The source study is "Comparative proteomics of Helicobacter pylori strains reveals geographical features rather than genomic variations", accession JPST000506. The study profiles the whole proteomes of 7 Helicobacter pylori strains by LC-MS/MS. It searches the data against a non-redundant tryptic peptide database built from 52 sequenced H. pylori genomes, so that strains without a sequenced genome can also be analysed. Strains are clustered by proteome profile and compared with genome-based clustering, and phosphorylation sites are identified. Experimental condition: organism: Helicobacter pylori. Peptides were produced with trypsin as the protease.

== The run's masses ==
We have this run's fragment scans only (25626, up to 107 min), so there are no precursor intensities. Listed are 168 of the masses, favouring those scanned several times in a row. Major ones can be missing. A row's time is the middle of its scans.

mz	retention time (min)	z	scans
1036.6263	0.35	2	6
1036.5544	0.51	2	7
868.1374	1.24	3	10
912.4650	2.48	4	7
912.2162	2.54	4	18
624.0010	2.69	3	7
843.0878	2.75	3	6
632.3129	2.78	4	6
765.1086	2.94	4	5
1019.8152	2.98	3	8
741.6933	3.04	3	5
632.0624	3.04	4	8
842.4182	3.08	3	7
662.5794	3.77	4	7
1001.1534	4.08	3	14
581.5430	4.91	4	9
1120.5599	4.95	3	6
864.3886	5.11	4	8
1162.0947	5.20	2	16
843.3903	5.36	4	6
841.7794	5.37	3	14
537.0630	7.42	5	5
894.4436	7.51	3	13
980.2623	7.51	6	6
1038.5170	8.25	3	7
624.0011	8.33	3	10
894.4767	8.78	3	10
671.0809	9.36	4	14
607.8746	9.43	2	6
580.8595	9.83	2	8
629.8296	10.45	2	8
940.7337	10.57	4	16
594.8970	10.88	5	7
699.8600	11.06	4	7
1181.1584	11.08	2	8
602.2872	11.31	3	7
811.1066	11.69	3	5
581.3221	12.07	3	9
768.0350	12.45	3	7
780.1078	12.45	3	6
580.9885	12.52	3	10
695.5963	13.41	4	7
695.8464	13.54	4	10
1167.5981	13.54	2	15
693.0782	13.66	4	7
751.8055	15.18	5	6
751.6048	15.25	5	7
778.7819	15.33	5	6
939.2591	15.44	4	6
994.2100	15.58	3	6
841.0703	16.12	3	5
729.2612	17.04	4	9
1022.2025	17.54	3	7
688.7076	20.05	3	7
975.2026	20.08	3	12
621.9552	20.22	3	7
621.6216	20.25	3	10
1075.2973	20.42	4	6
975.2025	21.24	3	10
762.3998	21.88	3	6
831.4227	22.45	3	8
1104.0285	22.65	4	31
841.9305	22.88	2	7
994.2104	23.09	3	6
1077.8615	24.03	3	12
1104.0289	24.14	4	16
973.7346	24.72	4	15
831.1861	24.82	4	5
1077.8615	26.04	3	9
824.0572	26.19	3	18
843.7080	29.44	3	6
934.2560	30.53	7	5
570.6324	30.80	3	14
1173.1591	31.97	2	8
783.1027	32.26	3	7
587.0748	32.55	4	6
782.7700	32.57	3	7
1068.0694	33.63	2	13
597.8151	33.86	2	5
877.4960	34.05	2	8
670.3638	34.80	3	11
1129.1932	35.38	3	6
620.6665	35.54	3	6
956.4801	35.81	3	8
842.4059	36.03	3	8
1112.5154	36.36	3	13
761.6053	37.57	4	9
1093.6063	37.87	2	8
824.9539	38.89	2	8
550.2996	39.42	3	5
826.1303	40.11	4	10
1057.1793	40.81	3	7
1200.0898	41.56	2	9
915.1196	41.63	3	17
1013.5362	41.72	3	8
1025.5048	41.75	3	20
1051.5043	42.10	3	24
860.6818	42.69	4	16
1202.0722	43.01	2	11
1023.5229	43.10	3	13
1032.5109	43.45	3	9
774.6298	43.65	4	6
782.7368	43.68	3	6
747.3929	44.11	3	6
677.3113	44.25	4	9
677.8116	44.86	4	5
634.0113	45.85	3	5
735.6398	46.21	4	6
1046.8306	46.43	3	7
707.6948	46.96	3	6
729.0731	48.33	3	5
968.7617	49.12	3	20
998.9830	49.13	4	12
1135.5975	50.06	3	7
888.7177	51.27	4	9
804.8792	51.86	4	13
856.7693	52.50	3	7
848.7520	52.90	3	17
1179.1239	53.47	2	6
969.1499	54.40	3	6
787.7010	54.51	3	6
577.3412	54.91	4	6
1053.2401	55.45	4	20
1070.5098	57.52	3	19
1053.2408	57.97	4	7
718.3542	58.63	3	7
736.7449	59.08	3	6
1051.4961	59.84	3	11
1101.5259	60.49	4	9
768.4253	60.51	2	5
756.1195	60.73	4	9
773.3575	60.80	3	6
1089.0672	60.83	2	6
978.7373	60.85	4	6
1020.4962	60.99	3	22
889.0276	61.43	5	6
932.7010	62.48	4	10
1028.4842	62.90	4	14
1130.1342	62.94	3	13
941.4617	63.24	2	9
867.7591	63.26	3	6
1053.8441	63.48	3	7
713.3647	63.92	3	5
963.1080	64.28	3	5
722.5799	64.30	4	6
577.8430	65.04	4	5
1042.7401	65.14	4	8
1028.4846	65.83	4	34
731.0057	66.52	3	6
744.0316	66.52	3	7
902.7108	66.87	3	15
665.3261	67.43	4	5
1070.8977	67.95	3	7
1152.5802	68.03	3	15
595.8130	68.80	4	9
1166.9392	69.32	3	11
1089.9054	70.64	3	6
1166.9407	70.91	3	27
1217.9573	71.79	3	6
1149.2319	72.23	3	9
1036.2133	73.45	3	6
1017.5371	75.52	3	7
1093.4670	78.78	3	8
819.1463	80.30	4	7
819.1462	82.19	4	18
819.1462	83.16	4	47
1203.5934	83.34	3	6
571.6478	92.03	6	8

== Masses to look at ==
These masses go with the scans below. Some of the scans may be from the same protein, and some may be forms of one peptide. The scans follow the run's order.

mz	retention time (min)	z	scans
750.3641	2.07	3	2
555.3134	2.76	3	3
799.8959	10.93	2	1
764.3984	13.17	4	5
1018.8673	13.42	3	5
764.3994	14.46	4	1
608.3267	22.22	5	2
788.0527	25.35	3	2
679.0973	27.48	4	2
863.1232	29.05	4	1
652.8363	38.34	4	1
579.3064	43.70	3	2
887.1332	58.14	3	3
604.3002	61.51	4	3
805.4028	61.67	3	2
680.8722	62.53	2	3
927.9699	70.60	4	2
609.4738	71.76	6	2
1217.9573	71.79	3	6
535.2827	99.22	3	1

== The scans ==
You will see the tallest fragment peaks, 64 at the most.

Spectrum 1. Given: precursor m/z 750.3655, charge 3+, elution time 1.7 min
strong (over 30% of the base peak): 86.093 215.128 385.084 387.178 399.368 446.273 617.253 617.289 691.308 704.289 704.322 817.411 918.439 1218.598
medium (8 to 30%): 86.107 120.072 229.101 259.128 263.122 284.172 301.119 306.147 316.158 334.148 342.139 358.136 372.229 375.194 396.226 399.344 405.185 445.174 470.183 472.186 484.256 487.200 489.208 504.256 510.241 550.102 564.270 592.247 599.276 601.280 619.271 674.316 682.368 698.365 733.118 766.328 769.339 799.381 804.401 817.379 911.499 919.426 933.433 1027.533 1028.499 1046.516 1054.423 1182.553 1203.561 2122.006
Proposed sequence: FWGSNVIEIGDLTISPDEEK
Confidence: confident
Lower-ranked matches: none close
Fragment assignments: imm(L/I) (86.093), y2-NH3 (259.128), b2 (334.148), y3-H2O (387.178), b5 (592.247), y5-H2O (599.276), y5 (617.289), b6 (691.308), y6 (704.322), y7-H2O (799.381), b7 (804.401), y7 (817.379), y8 (918.439), b8 (933.433), b9-H2O (1028.499), b9 (1046.516), y11 (1203.561), b11 (1218.598)

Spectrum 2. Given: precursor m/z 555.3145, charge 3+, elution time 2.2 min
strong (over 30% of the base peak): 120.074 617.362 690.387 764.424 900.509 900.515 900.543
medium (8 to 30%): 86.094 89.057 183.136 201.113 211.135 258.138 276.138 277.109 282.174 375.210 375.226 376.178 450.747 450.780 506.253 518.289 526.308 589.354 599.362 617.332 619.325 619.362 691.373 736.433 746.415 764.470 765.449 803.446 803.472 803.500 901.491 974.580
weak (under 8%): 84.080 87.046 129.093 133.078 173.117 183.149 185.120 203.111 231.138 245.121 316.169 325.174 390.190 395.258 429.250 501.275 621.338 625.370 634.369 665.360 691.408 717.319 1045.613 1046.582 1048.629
Proposed sequence: KLFEVFPLALMVEK
Confidence: confident
Lower-ranked matches: none close
Fragment assignments: imm(K-NH3) (84.080), imm(L/I) (86.094), y4-NH3²⁺ (245.121), int ALM (316.169), y3 (375.226), int FPLA (429.250), b4-NH3 (501.275), b4 (518.289), int PLALM (526.308), b5-H2O (599.362), b5 (617.362), y6 (690.387), b6-H2O (746.415), b6 (764.424), y7 (803.472), y8 (900.515), b8 (974.580), b9 (1045.613)

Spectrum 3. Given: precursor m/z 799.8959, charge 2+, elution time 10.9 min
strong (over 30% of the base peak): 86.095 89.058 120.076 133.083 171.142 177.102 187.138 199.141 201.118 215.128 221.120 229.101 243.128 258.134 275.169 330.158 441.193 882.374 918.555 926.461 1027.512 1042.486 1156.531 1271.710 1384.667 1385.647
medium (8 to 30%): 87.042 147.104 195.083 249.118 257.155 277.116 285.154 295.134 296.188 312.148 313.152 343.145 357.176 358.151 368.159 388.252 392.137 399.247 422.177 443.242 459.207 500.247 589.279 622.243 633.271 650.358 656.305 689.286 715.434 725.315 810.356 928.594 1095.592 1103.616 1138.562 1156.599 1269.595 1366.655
Proposed sequence: TLDLETFEDFIQK
Confidence: confident
Lower-ranked matches: none close
Fragment assignments: imm(L/I) (86.095), y2 (275.169), y3 (388.252), b4 (443.242), int DLET (459.207), y5 (650.358), y7 (926.461), y8 (1027.512), y9-H2O (1138.562), y9 (1156.531), y11-H2O (1366.655), y11 (1384.667)

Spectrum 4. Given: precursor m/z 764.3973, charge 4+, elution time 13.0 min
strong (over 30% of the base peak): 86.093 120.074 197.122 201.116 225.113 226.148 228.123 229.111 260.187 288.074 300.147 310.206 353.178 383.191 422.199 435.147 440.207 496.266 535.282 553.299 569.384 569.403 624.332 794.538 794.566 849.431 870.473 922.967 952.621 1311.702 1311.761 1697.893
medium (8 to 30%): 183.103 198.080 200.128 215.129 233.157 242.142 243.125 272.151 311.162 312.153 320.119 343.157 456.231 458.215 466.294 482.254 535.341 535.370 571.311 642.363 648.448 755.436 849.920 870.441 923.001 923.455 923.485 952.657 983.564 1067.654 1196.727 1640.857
Proposed sequence: ELQSLALDINIFGDDVDEDGTPKPIVIK
Confidence: possible
Lower-ranked matches: none close
Fragment assignments: b3-H2O (353.178), b4-H2O (440.207), b5-H2O (553.299), y5 (569.403), b5 (571.311), b6-H2O (624.332), int PKPIVI (648.448), b7 (755.436), y7 (794.538), y16²⁺ (849.431), b8 (870.441), y17²⁺ (922.967), y9 (952.621), y10 (1067.654), y12 (1311.702), y15 (1640.857)

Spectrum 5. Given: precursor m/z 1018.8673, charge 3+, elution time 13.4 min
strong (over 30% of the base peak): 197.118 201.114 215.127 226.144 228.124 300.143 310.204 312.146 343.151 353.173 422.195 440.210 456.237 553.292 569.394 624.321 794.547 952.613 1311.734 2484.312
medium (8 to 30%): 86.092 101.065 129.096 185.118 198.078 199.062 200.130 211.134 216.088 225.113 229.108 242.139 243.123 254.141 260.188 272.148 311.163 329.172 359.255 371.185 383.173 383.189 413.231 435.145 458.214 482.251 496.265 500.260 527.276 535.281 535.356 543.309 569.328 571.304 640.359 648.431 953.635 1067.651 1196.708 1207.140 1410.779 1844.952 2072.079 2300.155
Proposed sequence: ELQSLALDINIFGDDVDEDGTPKPIVIK
Confidence: possible
Lower-ranked matches: none close
Fragment assignments: b4-H2O (440.210), b5-H2O (553.292), y5 (569.394), b5 (571.304), y7 (794.547), y9 (952.613), y10 (1067.651), y11 (1196.708), y22²⁺ (1207.140), y12 (1311.734), y13 (1410.779), y17 (1844.952), y19 (2072.079), y21 (2300.155), y23 (2484.312)

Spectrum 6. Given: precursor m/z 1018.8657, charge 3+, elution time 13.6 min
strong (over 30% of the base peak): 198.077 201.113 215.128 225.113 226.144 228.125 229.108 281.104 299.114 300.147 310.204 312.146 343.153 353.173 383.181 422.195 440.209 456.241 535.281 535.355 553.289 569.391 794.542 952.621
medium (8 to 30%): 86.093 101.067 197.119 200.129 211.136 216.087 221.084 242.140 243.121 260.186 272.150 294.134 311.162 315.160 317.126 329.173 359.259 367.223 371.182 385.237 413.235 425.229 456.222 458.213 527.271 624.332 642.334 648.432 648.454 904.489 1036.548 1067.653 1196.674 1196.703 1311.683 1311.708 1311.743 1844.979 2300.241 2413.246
Proposed sequence: ELQSLALDINIFGDDVDEDGTPKPIVIK
Confidence: possible
Lower-ranked matches: none close
Fragment assignments: y3 (359.259), int LALD (413.235), b4-H2O (440.209), int LDIN (456.241), int PKPIV (535.355), b5-H2O (553.289), y5 (569.391), b6-H2O (624.332), b6 (642.334), y7 (794.542), y9 (952.621), y19²⁺ (1036.548), y10 (1067.653), y11 (1196.703), y12 (1311.708), y22 (2413.246)

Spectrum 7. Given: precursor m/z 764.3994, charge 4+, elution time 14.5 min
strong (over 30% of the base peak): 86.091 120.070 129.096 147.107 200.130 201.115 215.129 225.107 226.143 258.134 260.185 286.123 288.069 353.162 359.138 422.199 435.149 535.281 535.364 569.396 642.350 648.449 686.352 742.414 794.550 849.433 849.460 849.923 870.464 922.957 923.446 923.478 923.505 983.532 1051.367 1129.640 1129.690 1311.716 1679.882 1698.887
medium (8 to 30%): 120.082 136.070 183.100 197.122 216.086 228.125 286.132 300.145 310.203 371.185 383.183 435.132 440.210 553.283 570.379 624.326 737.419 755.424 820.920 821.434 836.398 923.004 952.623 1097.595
Proposed sequence: ELQSLALDINIFGDDVDEDGTPKPIVIK
Confidence: possible
Lower-ranked matches: none close
Fragment assignments: imm(F) (120.082), b3 (371.185), int FGDD (435.149), b4-H2O (440.210), int PKPIV (535.364), y5 (569.396), b6-H2O (624.326), b6 (642.350), int PKPIVI (648.449), b7-H2O (737.419), b7 (755.424), y7 (794.550), y15²⁺ (820.920), y16²⁺ (849.433), b8 (870.464), y17²⁺ (922.957), y9 (952.623), b9 (983.532), b10 (1097.595), y12 (1311.716), y16-H2O (1679.882)

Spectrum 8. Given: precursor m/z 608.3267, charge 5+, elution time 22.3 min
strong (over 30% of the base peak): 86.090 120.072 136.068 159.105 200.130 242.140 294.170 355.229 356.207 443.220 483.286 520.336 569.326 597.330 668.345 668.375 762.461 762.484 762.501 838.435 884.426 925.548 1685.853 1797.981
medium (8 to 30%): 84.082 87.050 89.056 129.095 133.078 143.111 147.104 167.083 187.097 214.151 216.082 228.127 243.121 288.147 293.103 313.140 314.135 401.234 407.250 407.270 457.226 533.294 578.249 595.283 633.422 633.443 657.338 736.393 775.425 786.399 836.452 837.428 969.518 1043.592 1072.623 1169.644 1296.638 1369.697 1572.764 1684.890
Proposed sequence: no peptide assigned

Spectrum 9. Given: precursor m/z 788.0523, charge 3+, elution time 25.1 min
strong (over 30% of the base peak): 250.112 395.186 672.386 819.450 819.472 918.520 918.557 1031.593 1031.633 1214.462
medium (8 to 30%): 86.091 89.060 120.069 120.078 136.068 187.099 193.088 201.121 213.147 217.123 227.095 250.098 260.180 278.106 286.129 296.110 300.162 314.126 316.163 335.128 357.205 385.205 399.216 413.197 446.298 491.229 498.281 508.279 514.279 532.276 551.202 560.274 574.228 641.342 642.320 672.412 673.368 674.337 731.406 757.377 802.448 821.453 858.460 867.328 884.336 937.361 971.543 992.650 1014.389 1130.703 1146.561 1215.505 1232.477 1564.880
Proposed sequence: NYGFC[+57.0215]QNFNSVLVFPESVLK
Confidence: probable
Lower-ranked matches: none close
Fragment assignments: imm(F) (120.078), y4 (446.298), y6 (672.386), y13-NH3²⁺ (731.406), y7-NH3 (802.448), y7 (819.450), b7 (884.336), y8 (918.520), b8-NH3 (1014.389), y9 (1031.633), y10 (1130.703), b10-H2O (1214.462), b10 (1232.477)

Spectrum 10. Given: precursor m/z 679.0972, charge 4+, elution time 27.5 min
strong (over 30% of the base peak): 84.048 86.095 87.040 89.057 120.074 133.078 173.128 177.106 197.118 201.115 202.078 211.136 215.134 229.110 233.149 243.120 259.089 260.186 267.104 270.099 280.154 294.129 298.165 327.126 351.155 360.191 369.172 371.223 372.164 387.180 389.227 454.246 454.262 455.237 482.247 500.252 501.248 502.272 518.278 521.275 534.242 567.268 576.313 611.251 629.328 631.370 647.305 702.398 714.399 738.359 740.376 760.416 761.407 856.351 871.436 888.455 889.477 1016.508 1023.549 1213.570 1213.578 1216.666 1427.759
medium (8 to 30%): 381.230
Proposed sequence: EISGIFLSNGPGDPLSLQQEIEEIK
Confidence: probable
Lower-ranked matches: none close
Fragment assignments: imm(L/I) (86.095), a2 (215.134), int GPGD (327.126), b4-H2O (369.172), y3-H2O (371.223), b4 (387.180), b5-H2O (482.247), y8-NH3²⁺ (500.252), y4-NH3 (501.248), y4 (518.278), int PGDPLS (567.268), b6-H2O (629.328), y5 (631.370), b7 (760.416), y7-NH3 (871.436), y7 (888.455), y8 (1016.508), y10 (1216.666)

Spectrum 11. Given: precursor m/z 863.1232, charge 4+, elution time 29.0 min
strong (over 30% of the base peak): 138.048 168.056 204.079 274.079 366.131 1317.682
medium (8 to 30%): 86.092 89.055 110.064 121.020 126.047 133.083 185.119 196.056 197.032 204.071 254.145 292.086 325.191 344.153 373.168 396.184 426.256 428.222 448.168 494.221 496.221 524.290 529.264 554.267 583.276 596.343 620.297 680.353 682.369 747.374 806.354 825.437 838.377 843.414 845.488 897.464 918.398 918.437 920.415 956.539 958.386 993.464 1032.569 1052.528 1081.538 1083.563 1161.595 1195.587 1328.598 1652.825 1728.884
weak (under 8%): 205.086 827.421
Proposed sequence: unassigned

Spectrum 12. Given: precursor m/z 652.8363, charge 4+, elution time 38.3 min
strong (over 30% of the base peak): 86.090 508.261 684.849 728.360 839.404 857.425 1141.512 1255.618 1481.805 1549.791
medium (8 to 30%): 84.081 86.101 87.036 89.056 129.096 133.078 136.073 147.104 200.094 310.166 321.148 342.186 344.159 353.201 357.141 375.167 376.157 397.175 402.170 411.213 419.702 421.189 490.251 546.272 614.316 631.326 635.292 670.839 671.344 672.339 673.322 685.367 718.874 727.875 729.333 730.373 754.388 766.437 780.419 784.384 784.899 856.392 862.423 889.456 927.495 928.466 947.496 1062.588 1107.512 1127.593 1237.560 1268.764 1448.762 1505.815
Proposed sequence: IPMFGIC[+57.0215]LGHQ[+0.9840]LLSIAQGYPTYK
Confidence: unlikely
Lower-ranked matches: IPMFGIC[+57.0215]LGHQLLSIAQGYPTYK isolated at M+1 - unlikely
Fragment assignments (first sequence): imm(K-NH3) (84.081), b3 (342.186), y7-H2O²⁺ (419.702), b5 (546.272), y5 (671.344), b12²⁺ (684.849), y6 (728.360), b14²⁺ (784.899), y7-NH3 (839.404), y10 (1127.593), b11 (1255.618)

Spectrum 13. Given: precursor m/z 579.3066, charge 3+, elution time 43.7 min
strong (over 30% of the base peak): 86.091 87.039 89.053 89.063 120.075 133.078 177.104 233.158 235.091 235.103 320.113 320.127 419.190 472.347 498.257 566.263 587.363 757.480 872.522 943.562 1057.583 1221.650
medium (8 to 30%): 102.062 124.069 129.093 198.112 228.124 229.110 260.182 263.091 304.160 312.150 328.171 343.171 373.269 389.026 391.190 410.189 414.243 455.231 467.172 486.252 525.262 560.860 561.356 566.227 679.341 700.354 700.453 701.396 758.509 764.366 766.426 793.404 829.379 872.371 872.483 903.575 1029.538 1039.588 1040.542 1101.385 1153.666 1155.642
Proposed sequence: DFGVFINADGIDVLIK
Confidence: confident
Lower-ranked matches: none close
Fragment assignments: a2 (235.103), b3 (320.127), b4 (419.190), y4 (472.347), b5 (566.263), b6 (679.341), y6 (700.453), y7 (757.480), b7 (793.404), y8 (872.522), y9 (943.562), y10-H2O (1039.588), y10-NH3 (1040.542), y10 (1057.583), y11-NH3 (1153.666)

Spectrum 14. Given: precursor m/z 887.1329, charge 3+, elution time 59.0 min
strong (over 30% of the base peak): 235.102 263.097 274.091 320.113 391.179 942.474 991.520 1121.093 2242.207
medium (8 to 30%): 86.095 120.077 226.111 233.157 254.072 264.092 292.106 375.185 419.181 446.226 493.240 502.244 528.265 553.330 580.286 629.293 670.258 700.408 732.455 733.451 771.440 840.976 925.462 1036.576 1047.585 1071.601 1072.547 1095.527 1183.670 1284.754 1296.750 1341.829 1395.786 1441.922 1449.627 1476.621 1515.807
Proposed sequence: DFGVFINADGIDVLIKNEDLNPLK
Confidence: probable
Lower-ranked matches: none close
Fragment assignments: imm(L/I) (86.095), y15²⁺ (840.976), y8-NH3 (925.462), y8 (942.474), y19²⁺ (1047.585), y20²⁺ (1121.093), y10 (1183.670), y11 (1296.750)

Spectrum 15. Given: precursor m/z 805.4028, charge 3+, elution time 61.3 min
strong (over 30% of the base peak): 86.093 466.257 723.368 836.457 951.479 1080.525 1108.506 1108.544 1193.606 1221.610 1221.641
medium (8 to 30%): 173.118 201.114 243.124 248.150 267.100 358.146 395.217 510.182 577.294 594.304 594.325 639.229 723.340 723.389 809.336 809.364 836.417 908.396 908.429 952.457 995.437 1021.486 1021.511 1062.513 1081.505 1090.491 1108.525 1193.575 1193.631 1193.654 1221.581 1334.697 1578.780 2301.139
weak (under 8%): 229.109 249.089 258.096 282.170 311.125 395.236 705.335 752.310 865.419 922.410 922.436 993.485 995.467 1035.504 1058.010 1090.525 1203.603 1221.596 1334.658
Proposed sequence: LSVGIEHEQDLLEDLEQAFTK
Confidence: confident
Lower-ranked matches: none close
Fragment assignments: y3 (395.236), y4 (466.257), y5-NH3 (577.294), y5 (594.325), y6 (723.368), y7 (836.457), y15²⁺ (908.429), y8 (951.479), b9 (993.485), y18²⁺ (1058.010), y9-H2O (1062.513), y9 (1080.525), b10-H2O (1090.525), b10 (1108.525), y10 (1193.606), b11-H2O (1203.603), b11 (1221.610), b12 (1334.697), b14 (1578.780), y20 (2301.139)

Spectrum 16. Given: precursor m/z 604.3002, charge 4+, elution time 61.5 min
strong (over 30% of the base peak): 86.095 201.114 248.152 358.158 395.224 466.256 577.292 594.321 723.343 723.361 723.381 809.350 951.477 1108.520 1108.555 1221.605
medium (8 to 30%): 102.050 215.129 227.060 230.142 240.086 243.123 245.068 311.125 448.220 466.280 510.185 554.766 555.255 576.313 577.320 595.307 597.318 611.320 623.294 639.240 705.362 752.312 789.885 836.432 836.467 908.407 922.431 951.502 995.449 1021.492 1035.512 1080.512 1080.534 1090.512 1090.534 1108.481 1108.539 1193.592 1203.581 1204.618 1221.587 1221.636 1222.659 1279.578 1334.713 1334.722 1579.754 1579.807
The same neutral mass as scan 15, at another charge and at about the same time. Recurring here: scan 15's b11, b12, y5, y6, y7, y8, y9 and y10.
Proposed sequence: LSVGIEHEQDLLEDLEQAFTK
Confidence: probable
Lower-ranked matches: none close
Fragment assignments: imm(L/I) (86.095), int LED (358.158), y3 (395.224), int QAFT (448.220), b10²⁺ (554.766), y5-H2O (576.313), y5-NH3 (577.292), y5 (594.321), y10²⁺ (597.318), b11²⁺ (611.320), y6-H2O (705.362), y6 (723.361), b14²⁺ (789.885), y7 (836.467), y8 (951.477), y9 (1080.512), a10 (1080.534), b10-H2O (1090.512), b10 (1108.520), y10 (1193.592), b11-H2O (1203.581), b11 (1221.605), b12 (1334.713)

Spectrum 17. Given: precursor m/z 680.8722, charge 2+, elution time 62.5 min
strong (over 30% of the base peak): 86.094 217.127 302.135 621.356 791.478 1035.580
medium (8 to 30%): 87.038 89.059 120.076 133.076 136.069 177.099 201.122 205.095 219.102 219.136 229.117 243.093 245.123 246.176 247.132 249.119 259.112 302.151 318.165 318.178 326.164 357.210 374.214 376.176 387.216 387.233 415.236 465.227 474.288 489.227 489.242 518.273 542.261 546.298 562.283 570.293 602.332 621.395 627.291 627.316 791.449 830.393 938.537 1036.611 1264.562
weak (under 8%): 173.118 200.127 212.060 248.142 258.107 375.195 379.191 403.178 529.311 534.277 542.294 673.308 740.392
Proposed sequence: [-17.0265]-QITPFGIFVEVK
Confidence: confident
Lower-ranked matches: none close
Fragment assignments: imm(L/I) (86.094), int PFG (302.151), int FGI (318.178), y3-H2O (357.210), y7-H2O²⁺ (387.233), int PFGI (415.236), y4 (474.288), a5 (542.294), b5 (570.293), y5 (621.356), b6 (627.316), b7 (740.392), y7 (791.478), y8 (938.537), y9 (1035.580)

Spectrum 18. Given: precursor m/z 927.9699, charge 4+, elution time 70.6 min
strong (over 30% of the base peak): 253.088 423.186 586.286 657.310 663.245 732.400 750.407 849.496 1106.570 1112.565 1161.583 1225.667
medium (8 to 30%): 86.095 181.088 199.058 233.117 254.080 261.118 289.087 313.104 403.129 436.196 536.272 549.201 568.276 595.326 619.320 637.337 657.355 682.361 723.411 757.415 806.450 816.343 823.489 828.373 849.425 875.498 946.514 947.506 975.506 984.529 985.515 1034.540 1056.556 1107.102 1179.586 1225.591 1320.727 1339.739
Proposed sequence: DHGLLTIVDNTFATPYC[+57.0215]QNPLLLGADIVAH[+57.0215]SGTK
Confidence: unlikely
Lower-ranked matches: none close
Fragment assignments: imm(L/I) (86.095), b2 (253.088), b5 (536.272), y5-H2O (568.276), y5 (586.286), b6-H2O (619.320), b6 (637.337), b7-H2O (732.400), b7 (750.407), b8 (849.496), b9-H2O (946.514), y9 (984.529), b30³⁺ (1106.570), y11 (1112.565), b11-H2O (1161.583), b11 (1179.586), y12 (1225.667), y13-H2O (1320.727)

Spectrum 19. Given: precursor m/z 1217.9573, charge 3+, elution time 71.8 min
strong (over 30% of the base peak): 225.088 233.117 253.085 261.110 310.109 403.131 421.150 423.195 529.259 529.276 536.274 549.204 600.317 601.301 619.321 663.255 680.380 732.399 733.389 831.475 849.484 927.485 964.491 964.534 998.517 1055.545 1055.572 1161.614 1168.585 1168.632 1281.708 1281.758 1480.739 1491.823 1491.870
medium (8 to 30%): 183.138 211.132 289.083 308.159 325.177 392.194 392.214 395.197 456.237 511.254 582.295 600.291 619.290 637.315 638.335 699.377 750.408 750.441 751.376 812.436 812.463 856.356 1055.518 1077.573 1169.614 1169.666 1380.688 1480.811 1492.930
Proposed sequence: DHGLLTIVDNTFATPYC[+57.0215]QNPLLLGADIVAHSGTK
Confidence: confident
Lower-ranked matches: none close
Fragment assignments: b3 (310.109), y4 (392.214), int PYC[+57.0215] (421.150), b4 (423.195), y5-H2O (511.254), y5 (529.276), b5 (536.274), y6-H2O (582.295), y6 (600.317), b6-H2O (619.321), int PYC[+57.0215]QN (663.255), y7 (699.377), b7-H2O (732.399), b7 (750.408), y8 (812.463), b8-H2O (831.475), b8 (849.484), y9 (927.485), b9 (964.491), y10 (998.517), y11 (1055.545), y20²⁺ (1077.573), y12 (1168.632), y13 (1281.708), b13-NH3 (1380.688), b14-H2O (1480.739), y15 (1491.870)

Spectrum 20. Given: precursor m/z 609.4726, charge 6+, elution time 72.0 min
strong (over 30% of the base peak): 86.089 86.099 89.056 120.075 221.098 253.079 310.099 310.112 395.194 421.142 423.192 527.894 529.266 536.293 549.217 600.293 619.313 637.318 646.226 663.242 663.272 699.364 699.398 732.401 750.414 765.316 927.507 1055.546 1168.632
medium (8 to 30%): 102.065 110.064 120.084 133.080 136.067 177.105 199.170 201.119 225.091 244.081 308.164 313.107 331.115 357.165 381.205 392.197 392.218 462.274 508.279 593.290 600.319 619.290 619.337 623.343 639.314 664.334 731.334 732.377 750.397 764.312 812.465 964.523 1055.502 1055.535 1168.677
The same neutral mass as scan 19, in a different charge state and at about the same time. Recurring here: that scan's b4, b7, y4, y5, y6, y8, y11 and y12.
Proposed sequence: DHGLLTIVDNTFATPYC[+57.0215]QNPLLLGADIVAHSGTK
Confidence: probable
Lower-ranked matches: none close
Fragment assignments: imm(L/I) (86.099), b3 (310.112), y4 (392.218), b4 (423.192), y5 (529.266), b5 (536.293), int PYC[+57.0215]Q (549.217), y6 (600.319), b6-H2O (619.313), b6 (637.318), b13²⁺ (699.364), b7-H2O (732.401), b7 (750.414), y8 (812.465), y9 (927.507), b9 (964.523), y11 (1055.546), y12 (1168.632)

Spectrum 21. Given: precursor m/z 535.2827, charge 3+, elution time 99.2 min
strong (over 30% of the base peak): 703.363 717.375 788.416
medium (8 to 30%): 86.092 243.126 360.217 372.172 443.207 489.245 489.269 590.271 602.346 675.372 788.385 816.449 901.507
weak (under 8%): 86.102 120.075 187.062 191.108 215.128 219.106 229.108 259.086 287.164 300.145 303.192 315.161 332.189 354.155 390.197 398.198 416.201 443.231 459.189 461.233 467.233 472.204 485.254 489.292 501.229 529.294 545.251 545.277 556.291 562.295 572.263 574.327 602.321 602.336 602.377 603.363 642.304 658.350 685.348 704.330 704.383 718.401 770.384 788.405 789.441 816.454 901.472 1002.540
Proposed sequence: FALEELIADLEGGVK
Confidence: confident
Lower-ranked matches: none close
Fragment assignments: int LEE (372.172), b4-H2O (443.231), b4 (461.233), y5 (489.269), parent-H2O³⁺ (529.294), b5-H2O (572.263), b5 (590.271), y6 (602.346), a6 (675.372), b6-H2O (685.348), b6 (703.363), y7 (717.375), y8 (788.416), b7 (816.449), y9 (901.507)

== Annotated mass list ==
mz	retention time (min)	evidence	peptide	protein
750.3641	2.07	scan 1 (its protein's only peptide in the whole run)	FWGSNVIEIGDLTISPDEEK	Chemotaxis protein CheY (A0A1A9HAR0) (rests on one peptide)
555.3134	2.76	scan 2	KLFEVFPLALMVEK	fbp
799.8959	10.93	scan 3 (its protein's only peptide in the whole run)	TLDLETFEDFIQK	trmB (rests on one peptide)
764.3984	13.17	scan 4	ELQSLALDINIFGDDVDEDGTPKPIVIK (only a guess)	-
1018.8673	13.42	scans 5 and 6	ELQSLALDINIFGDDVDEDGTPKPIVIK (only a guess)	-
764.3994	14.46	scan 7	ELQSLALDINIFGDDVDEDGTPKPIVIK (only a guess)	-
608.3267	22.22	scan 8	no label	-
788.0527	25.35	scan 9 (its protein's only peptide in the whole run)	NYGFC[+57.0215]QNFNSVLVFPESVLK	Uncharacterized protein (A0A6F8EKX7) (rests on one peptide)
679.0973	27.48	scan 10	EISGIFLSNGPGDPLSLQQEIEEIK	carA
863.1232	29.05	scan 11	no label	-
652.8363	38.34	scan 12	IPMFGIC[+57.0215]LGHQ[+0.9840]LLSIAQGYPTYK (only a guess)	carA, if the peptide is right
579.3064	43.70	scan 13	DFGVFINADGIDVLIK	rpsA
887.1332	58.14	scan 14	DFGVFINADGIDVLIKNEDLNPLK	rpsA
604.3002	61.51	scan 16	LSVGIEHEQDLLEDLEQAFTK	Cystathionine gamma-synthase (A0AAE7AQM3)
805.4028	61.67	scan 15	LSVGIEHEQDLLEDLEQAFTK	Cystathionine gamma-synthase (A0AAE7AQM3)
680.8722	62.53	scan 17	[-17.0265]-QITPFGIFVEVK	a variant or close relative of rpsA
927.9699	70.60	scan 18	DHGLLTIVDNTFATPYC[+57.0215]QNPLLLGADIVAH[+57.0215]SGTK (only a guess)	Cystathionine gamma-synthase (A0AAE7AQM3), if the peptide is right
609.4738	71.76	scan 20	DHGLLTIVDNTFATPYC[+57.0215]QNPLLLGADIVAHSGTK	Cystathionine gamma-synthase (A0AAE7AQM3)
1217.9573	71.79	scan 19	DHGLLTIVDNTFATPYC[+57.0215]QNPLLLGADIVAHSGTK	Cystathionine gamma-synthase (A0AAE7AQM3)
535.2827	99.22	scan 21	FALEELIADLEGGVK	Cystathionine gamma-synthase (A0AAE7AQM3)

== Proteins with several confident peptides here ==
- Scans 13, 14 and 17: 3 peptides of Small ribosomal subunit protein bS1 (rpsA, P56008) or of its close relatives.
- Scans 15, 16, 19, 20 and 21: 3 peptides of Cystathionine gamma-synthase (HK440_01460, A0AAE7AQM3). These scans cover residues 53-67, 162-195 and 358-378 of its 380 residues. Scan 18 may belong here too.